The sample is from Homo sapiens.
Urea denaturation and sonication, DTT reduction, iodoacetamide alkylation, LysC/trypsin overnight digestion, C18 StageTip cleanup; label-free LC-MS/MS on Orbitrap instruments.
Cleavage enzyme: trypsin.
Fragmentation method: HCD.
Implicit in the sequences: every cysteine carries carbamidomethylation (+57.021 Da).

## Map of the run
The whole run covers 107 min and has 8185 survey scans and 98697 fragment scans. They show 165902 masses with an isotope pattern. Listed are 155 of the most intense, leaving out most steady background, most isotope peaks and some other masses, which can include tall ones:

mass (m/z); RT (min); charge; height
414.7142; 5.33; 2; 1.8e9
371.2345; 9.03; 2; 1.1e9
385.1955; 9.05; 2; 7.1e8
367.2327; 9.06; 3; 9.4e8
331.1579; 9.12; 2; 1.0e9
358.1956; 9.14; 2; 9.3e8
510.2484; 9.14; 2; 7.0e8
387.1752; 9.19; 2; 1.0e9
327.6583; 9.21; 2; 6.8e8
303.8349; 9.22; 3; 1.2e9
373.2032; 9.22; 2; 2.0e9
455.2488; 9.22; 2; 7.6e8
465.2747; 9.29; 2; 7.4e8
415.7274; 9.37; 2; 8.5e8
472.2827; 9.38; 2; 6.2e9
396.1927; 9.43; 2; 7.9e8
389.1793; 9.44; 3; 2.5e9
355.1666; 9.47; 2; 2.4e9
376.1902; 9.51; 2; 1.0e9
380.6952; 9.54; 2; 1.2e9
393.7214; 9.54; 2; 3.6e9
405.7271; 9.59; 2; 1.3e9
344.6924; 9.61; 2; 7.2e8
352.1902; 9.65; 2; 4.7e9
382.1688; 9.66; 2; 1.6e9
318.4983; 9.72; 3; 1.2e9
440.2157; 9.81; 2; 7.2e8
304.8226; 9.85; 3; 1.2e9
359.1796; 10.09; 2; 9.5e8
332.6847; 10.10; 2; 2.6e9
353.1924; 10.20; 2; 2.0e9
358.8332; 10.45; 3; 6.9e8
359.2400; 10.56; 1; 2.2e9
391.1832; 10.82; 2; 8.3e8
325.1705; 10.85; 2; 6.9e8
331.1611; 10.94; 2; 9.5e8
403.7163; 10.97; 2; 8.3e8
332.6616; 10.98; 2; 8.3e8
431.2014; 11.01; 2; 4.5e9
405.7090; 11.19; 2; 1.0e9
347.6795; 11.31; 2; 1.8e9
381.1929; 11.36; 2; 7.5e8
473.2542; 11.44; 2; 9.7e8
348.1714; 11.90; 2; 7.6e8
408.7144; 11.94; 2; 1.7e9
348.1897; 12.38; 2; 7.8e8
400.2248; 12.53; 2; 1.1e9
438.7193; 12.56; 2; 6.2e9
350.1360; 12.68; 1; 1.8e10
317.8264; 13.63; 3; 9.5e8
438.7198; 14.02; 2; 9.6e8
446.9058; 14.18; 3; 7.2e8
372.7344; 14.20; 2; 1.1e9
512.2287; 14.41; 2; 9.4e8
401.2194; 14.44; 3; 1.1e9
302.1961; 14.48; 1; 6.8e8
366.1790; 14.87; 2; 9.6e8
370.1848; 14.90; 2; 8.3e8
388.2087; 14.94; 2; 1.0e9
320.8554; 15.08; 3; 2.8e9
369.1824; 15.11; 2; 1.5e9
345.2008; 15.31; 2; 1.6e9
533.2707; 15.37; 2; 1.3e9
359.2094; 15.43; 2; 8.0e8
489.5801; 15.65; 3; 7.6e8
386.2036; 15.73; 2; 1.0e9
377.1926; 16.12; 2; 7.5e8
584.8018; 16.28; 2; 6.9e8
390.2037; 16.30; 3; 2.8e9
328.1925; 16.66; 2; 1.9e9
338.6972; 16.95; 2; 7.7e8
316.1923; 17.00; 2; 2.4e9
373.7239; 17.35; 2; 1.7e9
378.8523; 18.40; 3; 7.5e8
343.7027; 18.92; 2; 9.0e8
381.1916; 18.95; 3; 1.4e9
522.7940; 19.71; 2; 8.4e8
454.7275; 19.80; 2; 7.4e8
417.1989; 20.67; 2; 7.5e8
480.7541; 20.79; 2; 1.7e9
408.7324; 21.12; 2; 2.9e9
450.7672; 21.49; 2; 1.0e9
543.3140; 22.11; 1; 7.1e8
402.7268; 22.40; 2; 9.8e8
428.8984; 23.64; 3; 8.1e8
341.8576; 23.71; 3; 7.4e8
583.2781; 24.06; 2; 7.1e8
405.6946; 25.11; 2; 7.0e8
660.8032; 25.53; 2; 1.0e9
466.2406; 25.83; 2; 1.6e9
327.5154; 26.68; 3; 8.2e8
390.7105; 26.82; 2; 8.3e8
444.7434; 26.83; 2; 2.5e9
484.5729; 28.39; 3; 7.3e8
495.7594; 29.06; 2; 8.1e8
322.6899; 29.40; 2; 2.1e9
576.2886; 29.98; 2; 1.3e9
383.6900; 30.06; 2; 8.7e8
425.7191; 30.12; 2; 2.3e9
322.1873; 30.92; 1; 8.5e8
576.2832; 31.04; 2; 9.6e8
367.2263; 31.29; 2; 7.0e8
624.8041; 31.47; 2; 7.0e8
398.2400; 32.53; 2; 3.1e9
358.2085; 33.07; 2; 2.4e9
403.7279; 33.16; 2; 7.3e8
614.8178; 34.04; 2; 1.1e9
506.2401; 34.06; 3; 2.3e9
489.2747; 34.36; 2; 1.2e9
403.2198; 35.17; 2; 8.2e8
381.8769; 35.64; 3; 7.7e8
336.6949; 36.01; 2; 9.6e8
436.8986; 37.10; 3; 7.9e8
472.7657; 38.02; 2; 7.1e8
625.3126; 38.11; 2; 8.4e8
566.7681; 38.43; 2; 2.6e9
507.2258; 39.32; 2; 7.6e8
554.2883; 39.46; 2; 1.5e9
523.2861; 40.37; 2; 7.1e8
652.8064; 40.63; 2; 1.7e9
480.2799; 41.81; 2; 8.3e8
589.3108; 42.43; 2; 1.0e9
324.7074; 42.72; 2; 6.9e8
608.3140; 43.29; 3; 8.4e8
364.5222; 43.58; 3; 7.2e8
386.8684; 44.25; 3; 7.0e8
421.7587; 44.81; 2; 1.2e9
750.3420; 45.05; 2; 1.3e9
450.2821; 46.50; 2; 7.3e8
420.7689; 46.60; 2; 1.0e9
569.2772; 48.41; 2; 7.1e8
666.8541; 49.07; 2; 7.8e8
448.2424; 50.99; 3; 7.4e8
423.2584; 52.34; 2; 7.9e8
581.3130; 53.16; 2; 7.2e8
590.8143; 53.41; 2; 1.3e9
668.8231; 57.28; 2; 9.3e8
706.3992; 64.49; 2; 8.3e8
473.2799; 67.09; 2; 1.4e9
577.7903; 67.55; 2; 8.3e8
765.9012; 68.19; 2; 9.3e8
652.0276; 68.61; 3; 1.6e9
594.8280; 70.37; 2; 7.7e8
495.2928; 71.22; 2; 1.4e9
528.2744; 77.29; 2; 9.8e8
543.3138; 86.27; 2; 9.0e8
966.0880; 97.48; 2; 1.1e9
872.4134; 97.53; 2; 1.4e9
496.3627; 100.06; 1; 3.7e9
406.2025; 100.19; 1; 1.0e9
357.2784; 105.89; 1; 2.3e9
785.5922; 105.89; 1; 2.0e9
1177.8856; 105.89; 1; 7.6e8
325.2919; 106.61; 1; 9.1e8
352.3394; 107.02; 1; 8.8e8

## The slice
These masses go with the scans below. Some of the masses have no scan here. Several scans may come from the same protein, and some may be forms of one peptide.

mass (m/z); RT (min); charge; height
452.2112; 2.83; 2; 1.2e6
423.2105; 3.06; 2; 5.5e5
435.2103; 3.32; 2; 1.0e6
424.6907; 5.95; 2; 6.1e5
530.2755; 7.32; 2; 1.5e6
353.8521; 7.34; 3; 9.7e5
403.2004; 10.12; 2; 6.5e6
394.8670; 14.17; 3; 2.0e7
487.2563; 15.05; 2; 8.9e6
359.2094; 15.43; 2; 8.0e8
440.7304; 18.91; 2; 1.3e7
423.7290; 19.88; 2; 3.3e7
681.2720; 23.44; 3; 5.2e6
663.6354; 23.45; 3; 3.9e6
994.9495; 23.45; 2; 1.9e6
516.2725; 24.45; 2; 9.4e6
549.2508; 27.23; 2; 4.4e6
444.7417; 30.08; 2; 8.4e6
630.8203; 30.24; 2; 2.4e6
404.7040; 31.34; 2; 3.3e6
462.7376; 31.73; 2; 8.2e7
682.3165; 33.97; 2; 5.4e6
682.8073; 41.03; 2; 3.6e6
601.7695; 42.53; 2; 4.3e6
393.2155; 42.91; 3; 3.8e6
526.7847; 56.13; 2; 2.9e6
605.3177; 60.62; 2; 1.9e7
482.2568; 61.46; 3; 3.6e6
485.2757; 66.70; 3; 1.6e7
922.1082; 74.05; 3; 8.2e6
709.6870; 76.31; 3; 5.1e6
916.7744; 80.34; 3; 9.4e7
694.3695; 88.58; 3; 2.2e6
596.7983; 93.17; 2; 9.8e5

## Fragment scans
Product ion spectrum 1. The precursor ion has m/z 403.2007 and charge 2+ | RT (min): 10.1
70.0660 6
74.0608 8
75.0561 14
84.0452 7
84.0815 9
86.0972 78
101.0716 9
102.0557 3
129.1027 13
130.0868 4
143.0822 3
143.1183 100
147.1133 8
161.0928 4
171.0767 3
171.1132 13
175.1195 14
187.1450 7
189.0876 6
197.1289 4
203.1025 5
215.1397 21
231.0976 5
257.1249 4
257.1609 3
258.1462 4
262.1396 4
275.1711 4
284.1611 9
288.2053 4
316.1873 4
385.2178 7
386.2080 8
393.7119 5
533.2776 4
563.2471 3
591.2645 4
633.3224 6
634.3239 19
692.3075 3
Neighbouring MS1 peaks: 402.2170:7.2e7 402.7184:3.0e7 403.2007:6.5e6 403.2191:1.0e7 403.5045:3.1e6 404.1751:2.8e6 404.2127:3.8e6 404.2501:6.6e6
Fragment assignments:
mz,ion
147.1133,y1 +K
262.1396,y2 +D
591.2645,y5 +EAE
692.3075,y6 +T
215.1397,b2 +LT
129.1027,y1-H2O
130.0868,y1-NH3
197.1289,b2-H2O
187.1450,a2
316.1873,a3
74.0608,Imm-T
84.0452,Imm-E-H2O
84.0815,Imm-K-NH3
86.0972,Imm-L/I
102.0557,Imm-E
Interpretation: LTEAEDK
Certainty: 0.60
Competing matches: ITEADEK [0.30]
Different peptides fit this precursor.
Source protein: Rab GTPase-binding effector protein 1 (RABEP1, Q15276), if the peptide is right

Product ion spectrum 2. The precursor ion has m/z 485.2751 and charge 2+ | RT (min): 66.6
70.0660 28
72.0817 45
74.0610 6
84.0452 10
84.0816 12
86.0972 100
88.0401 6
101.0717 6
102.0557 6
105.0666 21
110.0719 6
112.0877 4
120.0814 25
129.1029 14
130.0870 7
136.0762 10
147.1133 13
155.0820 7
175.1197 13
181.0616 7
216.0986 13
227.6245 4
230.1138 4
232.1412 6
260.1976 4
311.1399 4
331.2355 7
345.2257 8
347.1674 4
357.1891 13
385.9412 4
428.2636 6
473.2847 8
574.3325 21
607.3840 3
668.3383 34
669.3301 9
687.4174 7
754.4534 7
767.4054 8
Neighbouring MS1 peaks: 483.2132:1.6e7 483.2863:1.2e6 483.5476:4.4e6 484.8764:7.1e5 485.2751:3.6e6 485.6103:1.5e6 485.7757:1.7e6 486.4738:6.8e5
Fragment assignments:
mz,ion
147.1133,y1 +K
260.1976,y2 +L
331.2355,y3 +A
607.3840,y5 +YI
754.4534,y6 +F
216.0986,b2 +SQ
129.1029,y1-H2O
130.0870,y1-NH3
84.0452,Imm-Q-NH3
84.0816,Imm-K-NH3
86.0972,Imm-L/I
101.0717,Imm-Q
120.0814,Imm-F
136.0762,Imm-Y
Interpretation: SQFYIALK
Certainty: 0.99
Competing matches: none
Source protein: RalBP1-associated Eps domain-containing protein 1 (REPS1, Q96D71)
Likely also present: REAPVDVLTQIGR/3 at m/z 485.28, with y1 175.1197, y2 232.1412, y3 345.2257, b3 357.1891, y4 473.2847, y5 574.3325, b6 668.3383, y6 687.4174, b7 767.4054

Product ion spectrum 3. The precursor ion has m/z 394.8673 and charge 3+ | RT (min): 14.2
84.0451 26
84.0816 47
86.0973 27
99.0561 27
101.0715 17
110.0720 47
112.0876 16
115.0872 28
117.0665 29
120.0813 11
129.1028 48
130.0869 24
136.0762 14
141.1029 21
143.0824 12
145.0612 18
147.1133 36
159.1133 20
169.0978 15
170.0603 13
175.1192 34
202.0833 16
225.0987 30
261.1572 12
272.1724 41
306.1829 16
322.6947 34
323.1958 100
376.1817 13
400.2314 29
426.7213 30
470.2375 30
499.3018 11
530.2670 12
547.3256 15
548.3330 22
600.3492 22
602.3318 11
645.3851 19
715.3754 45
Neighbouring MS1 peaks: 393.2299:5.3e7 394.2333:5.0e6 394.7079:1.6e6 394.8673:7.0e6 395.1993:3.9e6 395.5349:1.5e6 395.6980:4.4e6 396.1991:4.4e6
Fragment assignments:
mz,ion
175.1192,y1 +R
272.1724,y2 +P
400.2314,y3 +Q
499.3018,y4 +V
600.3492,y5 +T
715.3754,y6 +D
426.7213,y7++ +H
470.2375,y8++ +S
145.0612,b2 +GS
117.0665,a2
84.0451,Imm-Q-NH3
101.0715,Imm-Q
110.0720,Imm-H
112.0876,Imm-R-NH3
Interpretation: GSVSHDTVQPR
Certainty: 0.99
Competing matches: none
Source protein: RalBP1-associated Eps domain-containing protein 1 (REPS1, Q96D71)

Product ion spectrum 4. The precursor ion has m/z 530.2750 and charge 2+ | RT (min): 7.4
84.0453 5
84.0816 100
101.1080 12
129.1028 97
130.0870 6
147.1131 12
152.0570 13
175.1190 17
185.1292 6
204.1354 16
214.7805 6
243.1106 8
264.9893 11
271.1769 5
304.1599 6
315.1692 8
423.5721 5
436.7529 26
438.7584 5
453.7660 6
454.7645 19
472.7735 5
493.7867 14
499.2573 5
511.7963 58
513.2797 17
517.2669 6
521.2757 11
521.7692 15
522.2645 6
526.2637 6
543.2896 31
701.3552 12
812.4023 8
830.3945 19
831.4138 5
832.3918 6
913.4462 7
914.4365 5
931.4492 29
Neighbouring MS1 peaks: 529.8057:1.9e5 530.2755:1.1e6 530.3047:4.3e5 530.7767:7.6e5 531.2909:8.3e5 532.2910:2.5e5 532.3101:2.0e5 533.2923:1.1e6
Fragment assignments:
mz,ion
147.1131,y1 +K
204.1354,y2 +G
543.2896,y5 +PNQ
701.3552,y7 +GT
830.3945,y8 +E
931.4492,y9 +T
517.2669,b5
913.4462,b9
129.1028,y1-H2O
130.0870,y1-NH3
315.1692,y3-NH3
526.2637,y5-NH3
812.4023,y8-H2O
914.4365,y9-NH3
499.2573,b5-H2O
101.1080,a1
521.2757,precursor-H2O++
521.7692,precursor-NH3++
84.0453,Imm-E-H2O
84.0816,Imm-K-NH3
Interpretation: KTEGTPNQGK
Certainty: 0.99
Competing matches: none
Source protein: Ribosome-binding protein 1 (RRBP1, Q9P2E9)

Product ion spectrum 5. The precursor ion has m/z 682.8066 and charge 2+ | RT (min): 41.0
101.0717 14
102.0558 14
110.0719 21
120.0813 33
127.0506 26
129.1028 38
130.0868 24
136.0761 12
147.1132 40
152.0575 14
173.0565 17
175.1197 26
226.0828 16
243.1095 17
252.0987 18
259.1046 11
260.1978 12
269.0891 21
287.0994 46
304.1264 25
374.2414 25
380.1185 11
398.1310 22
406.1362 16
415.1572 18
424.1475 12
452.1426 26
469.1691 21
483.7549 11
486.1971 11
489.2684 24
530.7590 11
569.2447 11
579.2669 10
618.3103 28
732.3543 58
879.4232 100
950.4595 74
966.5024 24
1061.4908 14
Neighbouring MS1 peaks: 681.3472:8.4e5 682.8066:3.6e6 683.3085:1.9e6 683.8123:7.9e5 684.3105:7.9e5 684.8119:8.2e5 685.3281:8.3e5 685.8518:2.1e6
Fragment assignments:
mz,ion
147.1132,y1 +K
260.1978,y2 +L
374.2414,y3 +N
489.2684,y4 +D
618.3103,y5 +E
732.3543,y6 +N
879.4232,y7 +F
950.4595,y8 +A
173.0565,b2 +N[+0.9840]G
287.0994,b3 +N
415.1572,b4 +Q
486.1971,b5 +A
129.1028,y1-H2O
130.0868,y1-NH3
1061.4908,y9-NH3
530.7590,y9-H2O++
269.0891,b3-H2O
398.1310,b4-NH3
469.1691,b5-NH3
259.1046,a3
243.1095,internal NQ
101.0717,Imm-Q
102.0558,Imm-E
120.0813,Imm-F
Interpretation: N[+0.9840]GNQAFNEDNLK
Certainty: 0.98
Competing matches: none
Source protein: Ragulator complex protein LAMTOR2 (LAMTOR2, Q9Y2Q5)

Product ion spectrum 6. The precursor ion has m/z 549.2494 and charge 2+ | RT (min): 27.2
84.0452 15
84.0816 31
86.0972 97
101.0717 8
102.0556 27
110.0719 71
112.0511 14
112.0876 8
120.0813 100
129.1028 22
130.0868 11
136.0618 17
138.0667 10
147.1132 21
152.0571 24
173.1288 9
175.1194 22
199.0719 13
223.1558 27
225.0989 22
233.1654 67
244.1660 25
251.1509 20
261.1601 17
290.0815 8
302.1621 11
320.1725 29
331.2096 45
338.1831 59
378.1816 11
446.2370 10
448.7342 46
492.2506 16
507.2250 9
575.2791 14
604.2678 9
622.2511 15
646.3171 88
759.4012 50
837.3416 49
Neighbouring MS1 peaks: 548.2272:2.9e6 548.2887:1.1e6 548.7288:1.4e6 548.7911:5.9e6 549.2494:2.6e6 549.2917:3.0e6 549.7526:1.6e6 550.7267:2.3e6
Fragment assignments:
mz,ion
147.1132,y1 +K
378.1816,y3 +CA
507.2250,y4 +E
622.2511,y5 +D
837.3416,y7 +SQ
261.1601,b2 +LF
129.1028,y1-H2O
130.0868,y1-NH3
233.1654,a2
84.0452,Imm-E-H2O
84.0816,Imm-K-NH3
86.0972,Imm-L/I
101.0717,Imm-Q
102.0556,Imm-E
120.0813,Imm-F
Interpretation: LFSQDECAK
Certainty: 0.99
Competing matches: none
Source protein: RNA demethylase ALKBH5 (ALKBH5, Q6P6C2)

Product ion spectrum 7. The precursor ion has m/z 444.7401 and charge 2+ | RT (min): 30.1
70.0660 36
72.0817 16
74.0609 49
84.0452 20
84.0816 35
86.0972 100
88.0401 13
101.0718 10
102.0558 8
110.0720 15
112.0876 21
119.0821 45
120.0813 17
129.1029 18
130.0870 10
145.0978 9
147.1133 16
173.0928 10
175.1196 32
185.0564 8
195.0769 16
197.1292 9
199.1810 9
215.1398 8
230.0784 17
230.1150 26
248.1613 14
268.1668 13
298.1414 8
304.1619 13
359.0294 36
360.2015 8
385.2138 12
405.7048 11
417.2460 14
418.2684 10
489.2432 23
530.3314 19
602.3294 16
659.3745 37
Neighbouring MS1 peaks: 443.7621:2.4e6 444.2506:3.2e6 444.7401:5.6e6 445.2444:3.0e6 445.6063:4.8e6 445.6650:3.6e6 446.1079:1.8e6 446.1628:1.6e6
Fragment assignments:
mz,ion
175.1196,y1 +R
304.1619,y2 +E
417.2460,y3 +L
530.3314,y4 +L
659.3745,y5 +E
230.1150,b2 +TQ
385.2138,y6-H2O++
74.0609,a1
84.0452,Imm-E-H2O
86.0972,Imm-L/I
101.0718,Imm-Q
102.0558,Imm-E
112.0876,Imm-R-NH3
Interpretation: TQELLER
Certainty: 0.90
Competing matches: none
Source protein: Alanine--tRNA ligase, mitochondrial (AARS2, Q5JTZ9)

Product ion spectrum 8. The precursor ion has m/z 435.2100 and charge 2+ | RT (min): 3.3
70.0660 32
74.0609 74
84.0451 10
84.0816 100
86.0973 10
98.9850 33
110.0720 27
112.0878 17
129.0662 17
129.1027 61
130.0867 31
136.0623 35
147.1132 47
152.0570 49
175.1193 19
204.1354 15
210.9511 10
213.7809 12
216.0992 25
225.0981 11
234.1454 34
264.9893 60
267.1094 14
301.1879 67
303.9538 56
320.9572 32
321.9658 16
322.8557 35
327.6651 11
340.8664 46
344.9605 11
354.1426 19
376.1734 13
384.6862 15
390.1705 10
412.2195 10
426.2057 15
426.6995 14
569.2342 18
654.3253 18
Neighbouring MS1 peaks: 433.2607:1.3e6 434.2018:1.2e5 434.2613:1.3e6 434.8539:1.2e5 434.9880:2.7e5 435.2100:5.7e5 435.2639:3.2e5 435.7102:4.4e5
Fragment assignments:
mz,ion
147.1132,y1 +K
204.1354,y2 +G
301.1879,y3 +P
654.3253,y6 +SHE
327.6651,y6++
384.6862,y7++ +N
216.0992,b2 +TN
569.2342,b5 +SHE
129.1027,y1-H2O
130.0867,y1-NH3
412.2195,y4-H2O
376.1734,y7-NH3++
74.0609,a1
426.2057,precursor-H2O++
426.6995,precursor-NH3++
354.1426,internal SHE
70.0660,Imm-P
84.0451,Imm-E-H2O
84.0816,Imm-K-NH3
110.0720,Imm-H
Interpretation: TNSHEPGK
Certainty: 0.99
Competing matches: none
Source protein: E3 ubiquitin-protein ligase makorin-2 (MKRN2, Q9H000)

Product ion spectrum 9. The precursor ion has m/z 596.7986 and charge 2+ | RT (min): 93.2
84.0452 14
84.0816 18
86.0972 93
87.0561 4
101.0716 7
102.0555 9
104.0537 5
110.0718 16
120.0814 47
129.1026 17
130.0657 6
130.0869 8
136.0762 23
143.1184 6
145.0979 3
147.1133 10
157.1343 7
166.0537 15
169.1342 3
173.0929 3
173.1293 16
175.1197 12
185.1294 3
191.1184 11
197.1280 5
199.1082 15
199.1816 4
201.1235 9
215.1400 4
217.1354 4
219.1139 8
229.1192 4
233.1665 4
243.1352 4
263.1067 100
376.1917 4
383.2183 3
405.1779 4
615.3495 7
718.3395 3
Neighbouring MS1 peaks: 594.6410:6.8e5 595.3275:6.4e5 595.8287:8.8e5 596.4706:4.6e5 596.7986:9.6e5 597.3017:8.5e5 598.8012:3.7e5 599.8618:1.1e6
Fragment assignments:
mz,ion
166.0537,y1 +M[+15.9949]
263.1067,y2 +P
376.1917,y3 +I
219.1139,b2 +AF
405.1779,b4 +AD
718.3395,b7 +ALE
199.1082,y2-CH4SO
191.1184,a2
157.1343,internal AL-CO
185.1294,internal AL
201.1235,internal EV-CO
215.1400,internal LE-CO
229.1192,internal EV
243.1352,internal LE
84.0452,Imm-E-H2O
86.0972,Imm-L/I
102.0555,Imm-E
104.0537,Imm-M
120.0814,Imm-F
Interpretation: AFADALEVIPM[+15.9949]
Certainty: 0.99
Competing matches: none
Source protein: T-complex protein 1 subunit epsilon (CCT5, P48643)

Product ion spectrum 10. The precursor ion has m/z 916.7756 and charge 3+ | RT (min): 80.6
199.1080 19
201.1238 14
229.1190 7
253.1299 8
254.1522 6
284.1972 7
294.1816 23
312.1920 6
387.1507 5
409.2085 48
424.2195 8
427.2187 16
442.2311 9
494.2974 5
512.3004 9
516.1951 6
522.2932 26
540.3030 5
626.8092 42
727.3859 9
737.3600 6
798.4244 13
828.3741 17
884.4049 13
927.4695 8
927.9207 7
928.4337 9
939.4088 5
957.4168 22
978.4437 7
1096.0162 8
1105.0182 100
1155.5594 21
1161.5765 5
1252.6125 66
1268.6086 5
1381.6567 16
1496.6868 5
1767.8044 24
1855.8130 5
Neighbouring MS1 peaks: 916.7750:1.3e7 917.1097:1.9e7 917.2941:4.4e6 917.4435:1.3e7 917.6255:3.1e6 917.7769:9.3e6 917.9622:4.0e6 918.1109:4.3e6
Fragment assignments:
mz,ion
512.3004,y4
727.3859,y6 +SQ
798.4244,y7 +A
927.4695,y8 +E
1155.5594,y10 +PM
1252.6125,y11 +P
626.8092,y11++
1381.6567,y12 +E
1767.8044,y16
884.4049,y16++
927.9207,y17++ +S
978.4437,y18++ +T
1105.0182,y21++ +PGV
229.1190,b2 +DL
427.2187,b4 +PT
540.3030,b5 +I
1096.0162,y21-H2O++
409.2085,b4-H2O
522.2932,b5-H2O
201.1238,a2
199.1080,internal PT
254.1522,internal PGV
294.1816,internal LPT-H2O
312.1920,internal LPT
387.1507,internal PSSD
442.2311,internal PGVTS
516.1951,internal PSSDE
Interpretation: DLPTIPGVTSPSSDEPPMEASQSHLR
Certainty: 0.99
Competing matches: none
Source protein: Eukaryotic translation initiation factor 4E-binding protein 1 (EIF4EBP1, Q13541)

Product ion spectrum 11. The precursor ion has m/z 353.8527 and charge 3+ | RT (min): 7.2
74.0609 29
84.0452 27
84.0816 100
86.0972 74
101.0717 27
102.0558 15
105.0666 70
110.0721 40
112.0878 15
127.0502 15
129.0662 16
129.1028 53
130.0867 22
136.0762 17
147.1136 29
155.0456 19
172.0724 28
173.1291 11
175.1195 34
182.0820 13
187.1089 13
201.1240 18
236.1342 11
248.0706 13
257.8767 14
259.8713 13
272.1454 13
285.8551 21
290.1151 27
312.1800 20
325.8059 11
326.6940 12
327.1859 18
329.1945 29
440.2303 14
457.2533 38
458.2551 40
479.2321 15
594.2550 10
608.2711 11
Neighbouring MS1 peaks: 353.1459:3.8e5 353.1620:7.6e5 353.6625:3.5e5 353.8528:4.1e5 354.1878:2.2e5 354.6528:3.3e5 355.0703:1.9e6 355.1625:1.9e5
Fragment assignments:
mz,ion
147.1136,y1 +K
74.0609,y1++
272.1454,y5++
129.1028,y1-H2O
130.0867,y1-NH3
187.1089,y2-NH3
84.0452,Imm-E-H2O
84.0816,Imm-K-NH3
101.0717,Imm-Q
102.0558,Imm-E
Interpretation: KTEGTPNQGK
Certainty: 0.60
Competing matches: anything else [0.40]
Source protein: Ribosome-binding protein 1 (RRBP1, Q9P2E9), if the peptide is right

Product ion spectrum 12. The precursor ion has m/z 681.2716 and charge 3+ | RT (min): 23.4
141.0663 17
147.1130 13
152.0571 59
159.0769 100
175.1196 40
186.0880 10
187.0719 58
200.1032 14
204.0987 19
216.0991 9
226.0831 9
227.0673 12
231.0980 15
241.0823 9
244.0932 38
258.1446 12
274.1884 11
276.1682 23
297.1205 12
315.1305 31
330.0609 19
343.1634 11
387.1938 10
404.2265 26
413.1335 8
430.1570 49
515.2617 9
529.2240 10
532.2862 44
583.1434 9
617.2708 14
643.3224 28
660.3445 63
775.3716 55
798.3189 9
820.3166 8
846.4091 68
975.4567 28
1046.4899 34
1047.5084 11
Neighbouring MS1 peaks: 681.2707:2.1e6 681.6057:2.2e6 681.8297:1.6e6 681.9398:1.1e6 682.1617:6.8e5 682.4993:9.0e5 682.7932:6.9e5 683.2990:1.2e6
Fragment assignments: no assignments
Interpretation: no confident match

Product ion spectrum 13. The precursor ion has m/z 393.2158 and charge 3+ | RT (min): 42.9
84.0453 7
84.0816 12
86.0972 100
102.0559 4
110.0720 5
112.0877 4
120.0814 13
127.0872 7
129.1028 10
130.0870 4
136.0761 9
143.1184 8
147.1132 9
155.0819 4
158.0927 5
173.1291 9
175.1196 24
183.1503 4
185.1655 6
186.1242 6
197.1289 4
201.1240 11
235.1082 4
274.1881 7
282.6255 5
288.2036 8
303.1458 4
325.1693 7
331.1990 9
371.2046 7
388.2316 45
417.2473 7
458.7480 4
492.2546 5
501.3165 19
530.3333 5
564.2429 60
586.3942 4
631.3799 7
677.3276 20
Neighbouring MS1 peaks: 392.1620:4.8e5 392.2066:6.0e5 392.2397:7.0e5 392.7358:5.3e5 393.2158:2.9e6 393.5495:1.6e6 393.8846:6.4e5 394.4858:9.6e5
Fragment assignments:
mz,ion
175.1196,y1 +R
274.1881,y2 +V
388.2316,y3 +N
501.3165,y4 +I
564.2429,b4
282.6255,b4++
677.3276,b5 +I
158.0927,y1-NH3
371.2046,y3-NH3
303.1458,b2-NH3
84.0453,Imm-E-H2O
86.0972,Imm-L/I
102.0559,Imm-E
112.0877,Imm-R-NH3
136.0761,Imm-Y
Interpretation: YREDIINVR
Certainty: 0.99
Competing matches: none
Source protein: Rab GTPase-binding effector protein 1 (RABEP1, Q15276)

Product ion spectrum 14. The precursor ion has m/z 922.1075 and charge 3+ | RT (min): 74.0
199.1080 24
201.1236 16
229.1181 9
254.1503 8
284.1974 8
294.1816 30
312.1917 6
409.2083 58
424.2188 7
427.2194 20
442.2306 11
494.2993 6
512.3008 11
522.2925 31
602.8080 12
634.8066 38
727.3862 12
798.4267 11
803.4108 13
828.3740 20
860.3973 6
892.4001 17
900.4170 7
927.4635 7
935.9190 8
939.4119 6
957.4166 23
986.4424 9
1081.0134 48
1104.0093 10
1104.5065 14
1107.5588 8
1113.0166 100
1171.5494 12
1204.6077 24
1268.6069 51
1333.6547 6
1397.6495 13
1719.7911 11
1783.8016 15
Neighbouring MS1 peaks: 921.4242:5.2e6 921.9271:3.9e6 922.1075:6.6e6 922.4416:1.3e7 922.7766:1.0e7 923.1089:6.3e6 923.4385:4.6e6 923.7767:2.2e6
Relative to scan 10, this peptide measures about 16.00 Da heavier. Recurring here: scan 10's b2, b4, y4, y6, y7 and y8. Moved by the same mass, divided by the ion's charge: that scan's y10 to 1171.5494, y11 to 1268.6069, y11++ to 634.8066, y12 to 1397.6495, y16 to 1783.8016.
Fragment assignments:
mz,ion
512.3008,y4
727.3862,y6 +SQ
798.4267,y7 +A
927.4635,y8 +E
1171.5494,y10 +PM[+15.9949]
1268.6069,y11 +P
634.8066,y11++
1397.6495,y12 +E
1783.8016,y16
892.4001,y16++
935.9190,y17++ +S
986.4424,y18++ +T
1113.0166,y21++ +PGV
229.1181,b2 +DL
427.2194,b4 +PT
1107.5588,y10-CH4SO
1204.6077,y11-CH4SO
602.8080,y11-CH4SO++
1333.6547,y12-CH4SO
1719.7911,y16-CH4SO
860.3973,y16-CH4SO++
1081.0134,y21-CH4SO++
1104.0093,y21-H2O++
1104.5065,y21-NH3++
409.2083,b4-H2O
522.2925,b5-H2O
201.1236,a2
199.1080,internal PT
254.1503,internal PGV
294.1816,internal LPT-H2O
312.1917,internal LPT
442.2306,internal PGVTS
Interpretation: DLPTIPGVTSPSSDEPPM[+15.9949]EASQSHLR
Certainty: 0.99
Competing matches: none
Source protein: Eukaryotic translation initiation factor 4E-binding protein 1 (EIF4EBP1, Q13541)

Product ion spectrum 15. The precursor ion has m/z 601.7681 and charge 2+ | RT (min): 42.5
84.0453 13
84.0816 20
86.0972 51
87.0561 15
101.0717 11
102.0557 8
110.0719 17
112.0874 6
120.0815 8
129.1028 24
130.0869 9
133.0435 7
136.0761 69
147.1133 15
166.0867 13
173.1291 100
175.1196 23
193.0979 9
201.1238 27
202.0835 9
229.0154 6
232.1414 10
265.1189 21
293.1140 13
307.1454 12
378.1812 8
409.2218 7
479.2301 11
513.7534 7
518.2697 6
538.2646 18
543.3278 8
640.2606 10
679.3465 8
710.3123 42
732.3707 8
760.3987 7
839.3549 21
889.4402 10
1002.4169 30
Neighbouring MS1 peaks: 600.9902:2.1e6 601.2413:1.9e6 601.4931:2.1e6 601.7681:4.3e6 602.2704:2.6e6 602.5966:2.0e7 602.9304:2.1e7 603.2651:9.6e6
Fragment assignments:
mz,ion
175.1196,y1 +R
409.2218,y3 +SF
538.2646,y4 +E
710.3123,y6 +GD
839.3549,y7 +E
1002.4169,y8 +Y
201.1238,b2 +SI
173.1291,a2
265.1189,internal YE-CO
293.1140,internal YE
84.0453,Imm-E-H2O
86.0972,Imm-L/I
102.0557,Imm-E
112.0874,Imm-R-NH3
120.0815,Imm-F
136.0761,Imm-Y
Interpretation: SIYEGDESFR
Certainty: 0.99
Competing matches: none
Source protein: RWD domain-containing protein 4 (RWDD4, Q6NW29)

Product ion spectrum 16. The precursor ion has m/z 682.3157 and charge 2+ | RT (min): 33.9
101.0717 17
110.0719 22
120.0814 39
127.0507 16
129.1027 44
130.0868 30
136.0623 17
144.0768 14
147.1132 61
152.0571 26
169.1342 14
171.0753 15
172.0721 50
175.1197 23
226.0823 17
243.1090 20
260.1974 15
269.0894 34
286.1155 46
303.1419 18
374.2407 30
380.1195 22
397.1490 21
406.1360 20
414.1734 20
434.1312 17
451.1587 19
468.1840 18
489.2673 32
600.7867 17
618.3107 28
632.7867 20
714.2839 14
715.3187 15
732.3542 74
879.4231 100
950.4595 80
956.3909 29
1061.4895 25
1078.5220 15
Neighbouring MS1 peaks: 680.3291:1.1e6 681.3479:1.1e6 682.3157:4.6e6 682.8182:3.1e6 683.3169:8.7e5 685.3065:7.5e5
Against scan 5, the neutral mass is about 0.98 Da lighter. Shared peaks include that scan's y1, y2, y3, y4, y5, y6, y7 and y8. Shifted by that mass: scan 5's b2 to 172.0721, b3 to 286.1155, b4 to 414.1734.
Fragment assignments:
mz,ion
147.1132,y1 +K
260.1974,y2 +L
374.2407,y3 +N
489.2673,y4 +D
618.3107,y5 +E
732.3542,y6 +N
879.4231,y7 +F
950.4595,y8 +A
1078.5220,y9 +Q
172.0721,b2 +NG
286.1155,b3 +N
414.1734,b4 +Q
129.1027,y1-H2O
130.0868,y1-NH3
1061.4895,y9-NH3
269.0894,b3-NH3
397.1490,b4-NH3
468.1840,b5-NH3
144.0768,a2
243.1090,internal NQ
101.0717,Imm-Q
120.0814,Imm-F
Interpretation: NGNQAFNEDNLK
Certainty: 0.99
Competing matches: none
Source protein: Ragulator complex protein LAMTOR2 (LAMTOR2, Q9Y2Q5)

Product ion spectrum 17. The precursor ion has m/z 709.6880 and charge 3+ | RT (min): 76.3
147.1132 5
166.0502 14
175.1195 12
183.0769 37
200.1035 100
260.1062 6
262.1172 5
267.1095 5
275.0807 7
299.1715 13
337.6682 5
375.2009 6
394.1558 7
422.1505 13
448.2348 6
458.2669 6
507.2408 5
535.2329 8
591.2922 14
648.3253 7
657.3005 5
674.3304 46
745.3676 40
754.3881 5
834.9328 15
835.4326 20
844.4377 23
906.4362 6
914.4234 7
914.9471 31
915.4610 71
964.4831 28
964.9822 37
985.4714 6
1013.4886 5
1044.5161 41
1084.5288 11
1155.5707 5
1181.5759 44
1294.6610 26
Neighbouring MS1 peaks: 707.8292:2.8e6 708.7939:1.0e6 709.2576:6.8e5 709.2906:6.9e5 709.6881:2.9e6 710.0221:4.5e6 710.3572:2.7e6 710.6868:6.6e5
Fragment assignments:
mz,ion
175.1195,y1 +R
448.2348,y3 +CL
674.3304,y5 +PE
337.6682,y5++
745.3676,y6 +A
844.4377,y7 +V
1044.5161,y9 +EA
1181.5759,y10 +H
591.2922,y10++
1294.6610,y11 +L
834.9328,y15++
914.9471,y16++ +C
964.4831,y17++ +V
200.1035,b2 +AQ
299.1715,b3 +V
657.3005,y5-NH3
906.4362,y16-NH3++
183.0769,b2-NH3
260.1062,internal VC
262.1172,internal GGF
267.1095,internal HE
275.0807,internal CGG
375.2009,internal GGFI
422.1505,internal CGGF
835.4326,y15++ isotope
964.9822,y17++ isotope
Interpretation: AQVCGGFILHEAVAPECLR
Certainty: 0.99
Competing matches: none
Source protein: Alanine--tRNA ligase, mitochondrial (AARS2, Q5JTZ9)

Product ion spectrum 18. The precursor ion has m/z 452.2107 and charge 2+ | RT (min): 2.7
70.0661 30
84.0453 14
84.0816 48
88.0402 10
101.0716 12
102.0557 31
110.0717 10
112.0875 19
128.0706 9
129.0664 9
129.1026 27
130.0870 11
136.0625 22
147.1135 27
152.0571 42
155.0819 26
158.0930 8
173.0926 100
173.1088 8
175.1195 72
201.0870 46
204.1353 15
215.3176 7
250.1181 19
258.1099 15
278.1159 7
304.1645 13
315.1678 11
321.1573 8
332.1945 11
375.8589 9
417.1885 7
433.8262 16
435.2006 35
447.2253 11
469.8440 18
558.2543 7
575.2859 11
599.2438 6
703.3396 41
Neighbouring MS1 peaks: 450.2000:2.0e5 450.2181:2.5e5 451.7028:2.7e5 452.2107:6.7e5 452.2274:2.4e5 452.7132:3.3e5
Fragment assignments:
mz,ion
147.1135,y1 +K
204.1353,y2 +G
332.1945,y3 +Q
447.2253,y4 +N[+0.9840]
575.2859,y5 +Q
703.3396,y7 +GA
201.0870,b2 +AE
258.1099,b3 +G
129.1026,y1-H2O
130.0870,y1-NH3
315.1678,y3-NH3
558.2543,y5-NH3
173.0926,a2
84.0453,Imm-E-H2O
84.0816,Imm-K-NH3
101.0716,Imm-Q
102.0557,Imm-E
Interpretation: AEGAQN[+0.9840]QGK
Certainty: 0.95
Competing matches: none
Source protein: Ribosome-binding protein 1 (RRBP1, Q9P2E9)

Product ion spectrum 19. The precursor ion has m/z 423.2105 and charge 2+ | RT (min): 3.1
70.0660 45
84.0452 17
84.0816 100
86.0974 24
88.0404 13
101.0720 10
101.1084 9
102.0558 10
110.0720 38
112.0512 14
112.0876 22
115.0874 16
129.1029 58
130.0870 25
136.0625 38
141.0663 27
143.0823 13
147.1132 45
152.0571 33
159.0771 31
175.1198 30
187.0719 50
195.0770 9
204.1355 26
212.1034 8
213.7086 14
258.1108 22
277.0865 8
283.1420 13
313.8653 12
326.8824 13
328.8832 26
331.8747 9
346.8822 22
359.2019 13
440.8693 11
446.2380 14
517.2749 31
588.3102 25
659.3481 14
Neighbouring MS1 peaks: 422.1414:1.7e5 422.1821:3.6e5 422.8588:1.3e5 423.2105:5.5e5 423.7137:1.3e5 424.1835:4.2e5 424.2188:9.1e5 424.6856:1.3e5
Fragment assignments:
mz,ion
147.1132,y1 +K
204.1355,y2 +G
446.2380,y4 +NQ
517.2749,y5 +A
588.3102,y6 +A
659.3481,y7 +A
187.0719,b2 +AD
258.1108,b3 +A
129.1029,y1-H2O
130.0870,y1-NH3
159.0771,a2
84.0452,Imm-Q-NH3
84.0816,Imm-K-NH3
88.0404,Imm-D
101.0720,Imm-Q
101.1084,Imm-K
Interpretation: ADAAANQGK
Certainty: 0.99
Competing matches: none
Source protein: Ribosome-binding protein 1 (RRBP1, Q9P2E9)

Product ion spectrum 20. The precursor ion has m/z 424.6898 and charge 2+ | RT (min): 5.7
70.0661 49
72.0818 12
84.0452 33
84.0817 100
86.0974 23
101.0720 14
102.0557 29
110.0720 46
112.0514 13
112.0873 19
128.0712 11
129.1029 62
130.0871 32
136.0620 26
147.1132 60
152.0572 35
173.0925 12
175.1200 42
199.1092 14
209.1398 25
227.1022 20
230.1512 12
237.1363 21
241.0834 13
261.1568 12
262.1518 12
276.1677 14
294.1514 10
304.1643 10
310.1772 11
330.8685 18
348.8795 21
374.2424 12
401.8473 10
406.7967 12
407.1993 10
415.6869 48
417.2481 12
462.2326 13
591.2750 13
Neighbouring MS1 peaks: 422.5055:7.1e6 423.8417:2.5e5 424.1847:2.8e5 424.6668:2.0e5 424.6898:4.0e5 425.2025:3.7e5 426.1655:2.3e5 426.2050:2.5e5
Fragment assignments:
mz,ion
175.1200,y1 +R
304.1643,y2 +E
462.2326,y4 +SA
591.2750,y5 +E
241.0834,b2-NH3
101.0720,a1
415.6869,precursor-H2O++
84.0452,Imm-E-H2O
102.0557,Imm-E
112.0873,Imm-R-NH3
Interpretation: QEESAER
Certainty: 0.95
Competing matches: none
Source protein: Selenocysteine-specific elongation factor (EEFSEC, P57772)

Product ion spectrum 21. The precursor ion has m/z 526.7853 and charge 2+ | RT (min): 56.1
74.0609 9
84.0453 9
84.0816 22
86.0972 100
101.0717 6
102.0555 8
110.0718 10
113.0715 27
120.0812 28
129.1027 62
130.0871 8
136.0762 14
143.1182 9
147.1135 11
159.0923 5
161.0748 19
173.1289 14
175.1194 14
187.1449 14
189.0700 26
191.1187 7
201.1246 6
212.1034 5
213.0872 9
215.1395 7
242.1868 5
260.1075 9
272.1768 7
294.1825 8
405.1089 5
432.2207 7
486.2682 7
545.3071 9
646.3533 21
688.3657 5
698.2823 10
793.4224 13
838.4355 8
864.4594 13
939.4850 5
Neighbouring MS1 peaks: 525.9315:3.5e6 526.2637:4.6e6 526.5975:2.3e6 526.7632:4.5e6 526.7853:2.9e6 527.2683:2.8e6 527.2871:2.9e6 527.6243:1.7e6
Fragment assignments:
mz,ion
147.1135,y1 +K
838.4355,y8
939.4850,y9 +T
215.1395,b2 +IT
129.1027,y1-H2O
130.0871,y1-NH3
201.1246,y2-NH3
187.1449,a2
74.0609,Imm-T
84.0816,Imm-K-NH3
86.0972,Imm-L/I
120.0812,Imm-F
Interpretation: ITDAFSSLAK
Certainty: 0.90
Competing matches: none
Source protein: Vacuolar protein sorting-associated protein 33B (VPS33B, Q9H267)
Likely also present: GMAFTLQER/2 at m/z 526.76, with y1 175.1194, b2 189.0700, b3 260.1075, y3 432.2207, y4 545.3071, y5 646.3533, y6 793.4224, y7 864.4594

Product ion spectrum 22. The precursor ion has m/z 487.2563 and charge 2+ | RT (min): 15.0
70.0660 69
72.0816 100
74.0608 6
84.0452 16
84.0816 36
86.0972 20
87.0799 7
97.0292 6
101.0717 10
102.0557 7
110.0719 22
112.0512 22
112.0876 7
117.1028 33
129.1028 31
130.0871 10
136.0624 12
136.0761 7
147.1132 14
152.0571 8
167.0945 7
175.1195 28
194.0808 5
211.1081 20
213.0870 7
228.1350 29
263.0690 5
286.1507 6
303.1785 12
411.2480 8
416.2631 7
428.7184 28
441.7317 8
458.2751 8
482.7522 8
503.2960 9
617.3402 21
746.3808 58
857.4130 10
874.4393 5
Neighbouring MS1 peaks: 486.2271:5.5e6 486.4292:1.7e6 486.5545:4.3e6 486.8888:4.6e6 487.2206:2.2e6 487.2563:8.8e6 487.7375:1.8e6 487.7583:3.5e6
Fragment assignments:
mz,ion
175.1195,y1 +R
303.1785,y2 +Q
416.2631,y3 +I
503.2960,y4 +S
617.3402,y5 +N
746.3808,y6 +E
874.4393,y7 +Q
228.1350,b2 +VQ
286.1507,y2-NH3
857.4130,y7-NH3
428.7184,y7-H2O++
211.1081,b2-NH3
72.0816,Imm-V
84.0452,Imm-E-H2O
86.0972,Imm-L/I
101.0717,Imm-Q
102.0557,Imm-E
112.0876,Imm-R-NH3
Interpretation: VQENSIQR
Certainty: 0.99
Competing matches: none
Source protein: tRNA N(3)-cytidine methyltransferase METTL2A (METTL2A, Q96IZ6) (or a close relative)

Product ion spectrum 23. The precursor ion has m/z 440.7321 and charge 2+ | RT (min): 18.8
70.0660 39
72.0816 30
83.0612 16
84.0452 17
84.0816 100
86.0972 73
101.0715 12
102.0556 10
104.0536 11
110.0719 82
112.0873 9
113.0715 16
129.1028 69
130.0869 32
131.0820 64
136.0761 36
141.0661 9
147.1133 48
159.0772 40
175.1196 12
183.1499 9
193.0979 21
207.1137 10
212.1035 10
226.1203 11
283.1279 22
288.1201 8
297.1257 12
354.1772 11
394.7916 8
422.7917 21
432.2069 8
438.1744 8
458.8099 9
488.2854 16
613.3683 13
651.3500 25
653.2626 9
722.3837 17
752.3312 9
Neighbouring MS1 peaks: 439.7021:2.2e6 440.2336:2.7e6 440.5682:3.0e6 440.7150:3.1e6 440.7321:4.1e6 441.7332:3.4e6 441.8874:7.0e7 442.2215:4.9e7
Fragment assignments:
mz,ion
147.1133,y1 +K
488.2854,y4 +NNL
651.3500,y5 +Y
722.3837,y6 +A
159.0772,b2 +AS
129.1028,y1-H2O
130.0869,y1-NH3
141.0661,b2-H2O
212.1035,b3-H2O
131.0820,a2
84.0816,Imm-K-NH3
86.0972,Imm-L/I
136.0761,Imm-Y
Interpretation: ASAYNNLK
Certainty: 0.99
Competing matches: none
Source protein: V-type proton ATPase subunit C 1 (ATP6V1C1, P21283)

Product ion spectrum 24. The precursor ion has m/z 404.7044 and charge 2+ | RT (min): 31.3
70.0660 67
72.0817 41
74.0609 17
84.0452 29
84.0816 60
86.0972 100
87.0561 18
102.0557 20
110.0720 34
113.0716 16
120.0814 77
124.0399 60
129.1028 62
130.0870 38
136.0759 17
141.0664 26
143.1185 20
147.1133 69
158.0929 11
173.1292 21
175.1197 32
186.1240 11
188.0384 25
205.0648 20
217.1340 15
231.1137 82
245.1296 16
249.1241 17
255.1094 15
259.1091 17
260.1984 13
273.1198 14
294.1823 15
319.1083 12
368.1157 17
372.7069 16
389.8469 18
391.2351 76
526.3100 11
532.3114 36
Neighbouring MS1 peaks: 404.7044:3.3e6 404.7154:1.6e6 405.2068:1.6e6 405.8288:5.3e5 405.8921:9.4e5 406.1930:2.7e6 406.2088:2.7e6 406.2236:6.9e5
Fragment assignments:
mz,ion
147.1133,y1 +K
294.1823,y2 +F
391.2351,y3 +P
205.0648,b2 +GM[+15.9949]
319.1083,b3 +N
129.1028,y1-H2O
130.0870,y1-NH3
141.0664,b2-CH4SO
255.1094,b3-CH4SO
372.7069,precursor-CH4SO++
70.0660,Imm-P
72.0817,Imm-V
84.0816,Imm-K-NH3
87.0561,Imm-N
120.0814,Imm-F
Interpretation: GM[+15.9949]NVPFK
Certainty: 0.99
Competing matches: none
Source protein: Ragulator complex protein LAMTOR4 (LAMTOR4, Q0VGL1)

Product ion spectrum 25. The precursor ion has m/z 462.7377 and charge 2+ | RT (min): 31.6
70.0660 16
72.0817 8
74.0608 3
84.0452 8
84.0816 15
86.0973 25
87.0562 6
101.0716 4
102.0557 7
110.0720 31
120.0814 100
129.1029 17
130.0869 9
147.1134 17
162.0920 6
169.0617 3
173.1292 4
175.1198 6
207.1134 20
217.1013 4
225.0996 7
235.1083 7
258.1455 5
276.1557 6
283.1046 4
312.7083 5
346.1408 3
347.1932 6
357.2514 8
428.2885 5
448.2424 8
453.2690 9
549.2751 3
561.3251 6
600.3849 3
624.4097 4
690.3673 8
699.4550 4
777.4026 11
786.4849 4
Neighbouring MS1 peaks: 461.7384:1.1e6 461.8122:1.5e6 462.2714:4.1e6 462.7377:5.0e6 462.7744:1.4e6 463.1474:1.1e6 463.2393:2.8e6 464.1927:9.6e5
Fragment assignments:
mz,ion
147.1134,y1 +K
276.1557,y2 +E
347.1932,y3 +A
448.2424,y4 +T
561.3251,y5 +L
690.3673,y6 +E
777.4026,y7 +S
235.1083,b2 +FS
129.1029,y1-H2O
130.0869,y1-NH3
258.1455,y2-H2O
346.1408,b3-H2O
207.1134,a2
74.0608,Imm-T
84.0452,Imm-E-H2O
84.0816,Imm-K-NH3
86.0973,Imm-L/I
102.0557,Imm-E
120.0814,Imm-F
Interpretation: FSELTAEK
Certainty: 0.99
Competing matches: none
Source protein: T-complex protein 1 subunit epsilon (CCT5, P48643)

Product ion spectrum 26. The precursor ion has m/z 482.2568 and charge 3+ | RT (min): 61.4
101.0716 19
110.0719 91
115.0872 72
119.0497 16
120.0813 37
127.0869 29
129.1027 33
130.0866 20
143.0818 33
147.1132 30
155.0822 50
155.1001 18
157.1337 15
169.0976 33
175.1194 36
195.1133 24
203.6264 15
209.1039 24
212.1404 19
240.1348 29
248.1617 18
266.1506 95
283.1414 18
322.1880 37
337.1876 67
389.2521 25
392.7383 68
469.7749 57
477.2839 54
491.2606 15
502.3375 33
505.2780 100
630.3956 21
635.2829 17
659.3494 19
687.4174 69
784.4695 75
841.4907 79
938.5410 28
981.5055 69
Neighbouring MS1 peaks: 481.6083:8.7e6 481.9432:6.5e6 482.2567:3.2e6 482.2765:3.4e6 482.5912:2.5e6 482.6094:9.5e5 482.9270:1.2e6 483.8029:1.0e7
Fragment assignments:
mz,ion
147.1132,y1 +K
248.1617,y2 +T
981.5055,y8
491.2606,y8++
143.0818,b2 +AA
129.1027,y1-H2O
130.0866,y1-NH3
115.0872,a2
322.1880,internal LAH
635.2829,internal PFFQD
101.0716,Imm-Q
110.0719,Imm-H
120.0813,Imm-F
Interpretation: AALAHPFFQDVTK
Certainty: 0.65
Competing matches: anything else [0.35]
Source protein: Cyclin-dependent kinase 2 (CDK2, P24941), if the peptide is right

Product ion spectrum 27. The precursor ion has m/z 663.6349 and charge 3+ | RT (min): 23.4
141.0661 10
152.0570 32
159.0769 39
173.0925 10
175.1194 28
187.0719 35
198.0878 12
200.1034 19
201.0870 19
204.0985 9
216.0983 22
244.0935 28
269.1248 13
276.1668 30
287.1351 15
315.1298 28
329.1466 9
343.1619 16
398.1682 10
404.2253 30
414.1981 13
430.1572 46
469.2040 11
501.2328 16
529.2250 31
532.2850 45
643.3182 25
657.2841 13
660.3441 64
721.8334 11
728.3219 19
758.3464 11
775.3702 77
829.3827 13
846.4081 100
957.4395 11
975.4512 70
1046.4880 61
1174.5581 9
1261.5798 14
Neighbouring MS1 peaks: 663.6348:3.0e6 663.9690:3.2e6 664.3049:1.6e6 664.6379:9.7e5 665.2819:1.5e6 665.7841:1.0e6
Fragment assignments:
mz,ion
175.1194,y1 +R
276.1668,y2 +T
404.2253,y3 +Q
532.2850,y4 +Q
660.3441,y5 +Q
775.3702,y6 +D
846.4081,y7 +A
975.4512,y8 +E
1046.4880,y9 +A
1261.5798,y11 +SQ
187.0719,b2 +DA
315.1298,b3 +Q
430.1572,b4 +D
529.2250,b5 +V
657.2841,b6 +Q
728.3219,b7 +A
643.3182,y5-NH3
758.3464,y6-NH3
829.3827,y7-NH3
957.4395,y8-H2O
721.8334,y13-H2O++
159.0769,a2
287.1351,a3
501.2328,a5
173.0925,internal AE-CO
198.0878,internal SQ-H2O
200.1034,internal AQ
201.0870,internal AE
216.0983,internal SQ
244.0935,internal QD
329.1466,internal QAE
343.1619,internal QDV
414.1981,internal AQDV
Interpretation: DAQDVQASQAEADQQQTR
Certainty: 0.99
Competing matches: none
Source protein: Ribosome-binding protein 1 (RRBP1, Q9P2E9)

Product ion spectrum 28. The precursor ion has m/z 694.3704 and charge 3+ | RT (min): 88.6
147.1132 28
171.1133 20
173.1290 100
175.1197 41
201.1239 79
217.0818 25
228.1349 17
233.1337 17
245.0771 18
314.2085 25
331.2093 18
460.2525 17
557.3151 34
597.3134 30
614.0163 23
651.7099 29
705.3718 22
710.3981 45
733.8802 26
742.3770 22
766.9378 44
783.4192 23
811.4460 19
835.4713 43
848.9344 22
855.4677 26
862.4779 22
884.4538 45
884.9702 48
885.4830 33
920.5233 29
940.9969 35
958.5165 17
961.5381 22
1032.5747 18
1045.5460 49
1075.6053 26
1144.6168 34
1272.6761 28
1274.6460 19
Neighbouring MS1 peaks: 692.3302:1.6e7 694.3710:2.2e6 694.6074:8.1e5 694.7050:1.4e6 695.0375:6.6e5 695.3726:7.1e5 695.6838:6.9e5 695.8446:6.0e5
Fragment assignments:
mz,ion
175.1197,y1 +R
331.2093,y3 +GV
460.2525,y4 +E
597.3134,y5 +H
710.3981,y6 +L
811.4460,y7 +T
958.5165,y8 +F
1045.5460,y9 +S
1144.6168,y10 +V
1272.6761,y11 +Q
705.3718,y12++ +H
733.8802,y13++ +G
783.4192,y14++ +V
848.9344,y15++ +M
884.4538,y16++ +A
940.9969,y17++ +L
201.1239,b2 +SL
314.2085,b3 +L
173.1290,a2
228.1349,internal QV
Interpretation: SLLAMVGHQVSFTLHEGVR
Certainty: 0.99
Competing matches: none
Source protein: Gem-associated protein 7 (GEMIN7, Q9H840)

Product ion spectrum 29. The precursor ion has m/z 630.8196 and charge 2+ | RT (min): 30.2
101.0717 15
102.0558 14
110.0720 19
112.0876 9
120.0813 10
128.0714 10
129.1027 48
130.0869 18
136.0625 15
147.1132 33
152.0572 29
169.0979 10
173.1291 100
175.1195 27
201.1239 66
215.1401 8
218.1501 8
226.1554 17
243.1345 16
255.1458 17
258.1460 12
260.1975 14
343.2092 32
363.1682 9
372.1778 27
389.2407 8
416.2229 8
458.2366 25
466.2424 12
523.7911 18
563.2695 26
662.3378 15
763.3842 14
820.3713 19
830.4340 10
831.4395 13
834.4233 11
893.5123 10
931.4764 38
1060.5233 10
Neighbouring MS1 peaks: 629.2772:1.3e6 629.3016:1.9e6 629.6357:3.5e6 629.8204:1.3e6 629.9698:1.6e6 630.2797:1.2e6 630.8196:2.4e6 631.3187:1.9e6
Fragment assignments:
mz,ion
147.1132,y1 +K
218.1501,y2 +A
563.2695,y5 +SEE
662.3378,y6 +V
763.3842,y7 +T
834.4233,y8 +A
931.4764,y9 +P
466.2424,y9++
1060.5233,y10 +E
201.1239,b2 +TV
129.1027,y1-H2O
130.0869,y1-NH3
173.1291,a2
169.0979,internal PA
102.0558,Imm-E
Interpretation: TVEPATVSEEAK
Certainty: 0.99
Competing matches: none
Source protein: Msx2-interacting protein (SPEN, Q96T58)

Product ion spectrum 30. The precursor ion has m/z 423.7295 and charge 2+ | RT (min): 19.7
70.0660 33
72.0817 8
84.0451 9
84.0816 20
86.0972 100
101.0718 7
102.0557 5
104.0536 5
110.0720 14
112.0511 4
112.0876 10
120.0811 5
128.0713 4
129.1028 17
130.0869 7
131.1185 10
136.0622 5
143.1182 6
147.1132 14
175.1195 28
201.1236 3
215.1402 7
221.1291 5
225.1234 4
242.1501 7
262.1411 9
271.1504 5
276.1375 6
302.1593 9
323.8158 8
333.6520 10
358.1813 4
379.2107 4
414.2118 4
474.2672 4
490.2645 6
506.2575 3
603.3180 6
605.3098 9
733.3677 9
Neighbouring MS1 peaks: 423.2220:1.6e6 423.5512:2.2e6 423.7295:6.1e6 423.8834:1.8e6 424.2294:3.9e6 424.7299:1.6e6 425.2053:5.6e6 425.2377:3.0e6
Fragment assignments:
mz,ion
147.1132,y1 +K
474.2672,y5
605.3098,y6 +M
733.3677,y7 +Q
242.1501,b2 +LQ
129.1028,y1-H2O
130.0869,y1-NH3
201.1236,y2-NH3
225.1234,b2-NH3
84.0451,Imm-Q-NH3
84.0816,Imm-K-NH3
86.0972,Imm-L/I
101.0718,Imm-Q
104.0536,Imm-M
Interpretation: LQMGQAAK
Certainty: 0.99
Competing matches: none
Source protein: Alanine--tRNA ligase, mitochondrial (AARS2, Q5JTZ9)

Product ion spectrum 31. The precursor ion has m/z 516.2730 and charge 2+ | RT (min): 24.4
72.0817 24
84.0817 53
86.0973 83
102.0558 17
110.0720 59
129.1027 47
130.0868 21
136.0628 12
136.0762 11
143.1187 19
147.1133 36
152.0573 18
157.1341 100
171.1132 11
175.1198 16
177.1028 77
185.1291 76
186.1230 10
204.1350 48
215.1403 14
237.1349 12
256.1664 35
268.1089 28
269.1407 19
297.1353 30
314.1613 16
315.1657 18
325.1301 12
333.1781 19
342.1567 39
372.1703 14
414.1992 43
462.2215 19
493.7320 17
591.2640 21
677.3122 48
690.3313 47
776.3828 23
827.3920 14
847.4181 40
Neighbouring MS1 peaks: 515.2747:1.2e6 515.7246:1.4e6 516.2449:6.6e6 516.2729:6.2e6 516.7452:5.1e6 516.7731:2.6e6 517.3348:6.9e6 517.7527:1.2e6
Fragment assignments:
mz,ion
147.1133,y1 +K
333.1781,y3 +AD
462.2215,y4 +E
677.3122,y6 +SQ
776.3828,y7 +V
847.4181,y8 +A
185.1291,b2 +AL
256.1664,b3 +A
129.1027,y1-H2O
130.0868,y1-NH3
315.1657,y3-H2O
157.1341,a2
143.1187,internal AV-CO
171.1132,internal AV
72.0817,Imm-V
84.0817,Imm-K-NH3
86.0973,Imm-L/I
102.0558,Imm-E
Interpretation: ALAVSQEADK
Certainty: 0.99
Competing matches: none
Source protein: T-complex protein 1 subunit epsilon (CCT5, P48643)

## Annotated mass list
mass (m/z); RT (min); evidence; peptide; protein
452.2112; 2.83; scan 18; AEGAQN[+0.9840]QGK; RRBP1
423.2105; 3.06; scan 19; ADAAANQGK; RRBP1
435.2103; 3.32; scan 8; TNSHEPGK; MKRN2
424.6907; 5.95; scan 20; QEESAER; EEFSEC
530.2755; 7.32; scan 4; KTEGTPNQGK; RRBP1
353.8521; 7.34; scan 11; KTEGTPNQGK (uncertain); RRBP1, if the peptide is right
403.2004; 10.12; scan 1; LTEAEDK (uncertain); RABEP1, if the peptide is right
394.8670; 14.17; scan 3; GSVSHDTVQPR; REPS1
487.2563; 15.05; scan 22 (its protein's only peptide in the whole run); VQENSIQR; METTL2A (or a close relative) (rests on one peptide)
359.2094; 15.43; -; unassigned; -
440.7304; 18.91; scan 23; ASAYNNLK; ATP6V1C1
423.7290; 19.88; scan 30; LQMGQAAK; AARS2
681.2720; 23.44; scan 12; unassigned; -
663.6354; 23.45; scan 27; DAQDVQASQAEADQQQTR; RRBP1
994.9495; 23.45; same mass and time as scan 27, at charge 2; DAQDVQASQAEADQQQTR; RRBP1
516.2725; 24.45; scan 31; ALAVSQEADK; CCT5
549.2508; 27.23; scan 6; LFSQDECAK; ALKBH5
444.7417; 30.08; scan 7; TQELLER; AARS2
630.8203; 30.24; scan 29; TVEPATVSEEAK; SPEN
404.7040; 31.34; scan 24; GM[+15.9949]NVPFK; LAMTOR4
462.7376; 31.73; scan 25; FSELTAEK; CCT5
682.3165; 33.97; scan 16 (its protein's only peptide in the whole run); NGNQAFNEDNLK; LAMTOR2 (rests on one peptide)
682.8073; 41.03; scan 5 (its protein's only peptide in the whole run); N[+0.9840]GNQAFNEDNLK; LAMTOR2 (rests on one peptide)
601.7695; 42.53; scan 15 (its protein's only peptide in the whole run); SIYEGDESFR; RWDD4 (rests on one peptide)
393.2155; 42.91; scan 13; YREDIINVR; RABEP1
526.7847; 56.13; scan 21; ITDAFSSLAK; VPS33B
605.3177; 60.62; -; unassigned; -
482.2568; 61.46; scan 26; AALAHPFFQDVTK (uncertain); CDK2, if the peptide is right
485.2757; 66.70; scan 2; SQFYIALK; REPS1
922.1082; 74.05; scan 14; DLPTIPGVTSPSSDEPPM[+15.9949]EASQSHLR; EIF4EBP1
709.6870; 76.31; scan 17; AQVCGGFILHEAVAPECLR; AARS2
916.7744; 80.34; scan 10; DLPTIPGVTSPSSDEPPMEASQSHLR; EIF4EBP1
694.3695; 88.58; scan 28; SLLAMVGHQVSFTLHEGVR; GEMIN7
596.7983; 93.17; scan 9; AFADALEVIPM[+15.9949]; CCT5

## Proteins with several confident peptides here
- Scans 2 and 3: 2 peptides of RalBP1-associated Eps domain-containing protein 1 (REPS1, Q96D71). These scans cover residues 67-74 and 142-152 of its 796 residues.
- Scans 4, 18, 19 and 27: 4 peptides of Ribosome-binding protein 1 (RRBP1, Q9P2E9). These scans cover residues 231-240, 262-270, 590-598 and 971-988 of its 1410 residues. Scan 11 may belong here too.
- Scans 7, 17 and 30: 3 peptides of Alanine--tRNA ligase, mitochondrial (AARS2, Q5JTZ9). These scans cover residues 593-611, 862-869 and 871-877 of its 985 residues.
- Scans 9, 25 and 31: 3 peptides of T-complex protein 1 subunit epsilon (CCT5, P48643). These scans cover residues 345-352, 430-439 and 450-460 of its 541 residues.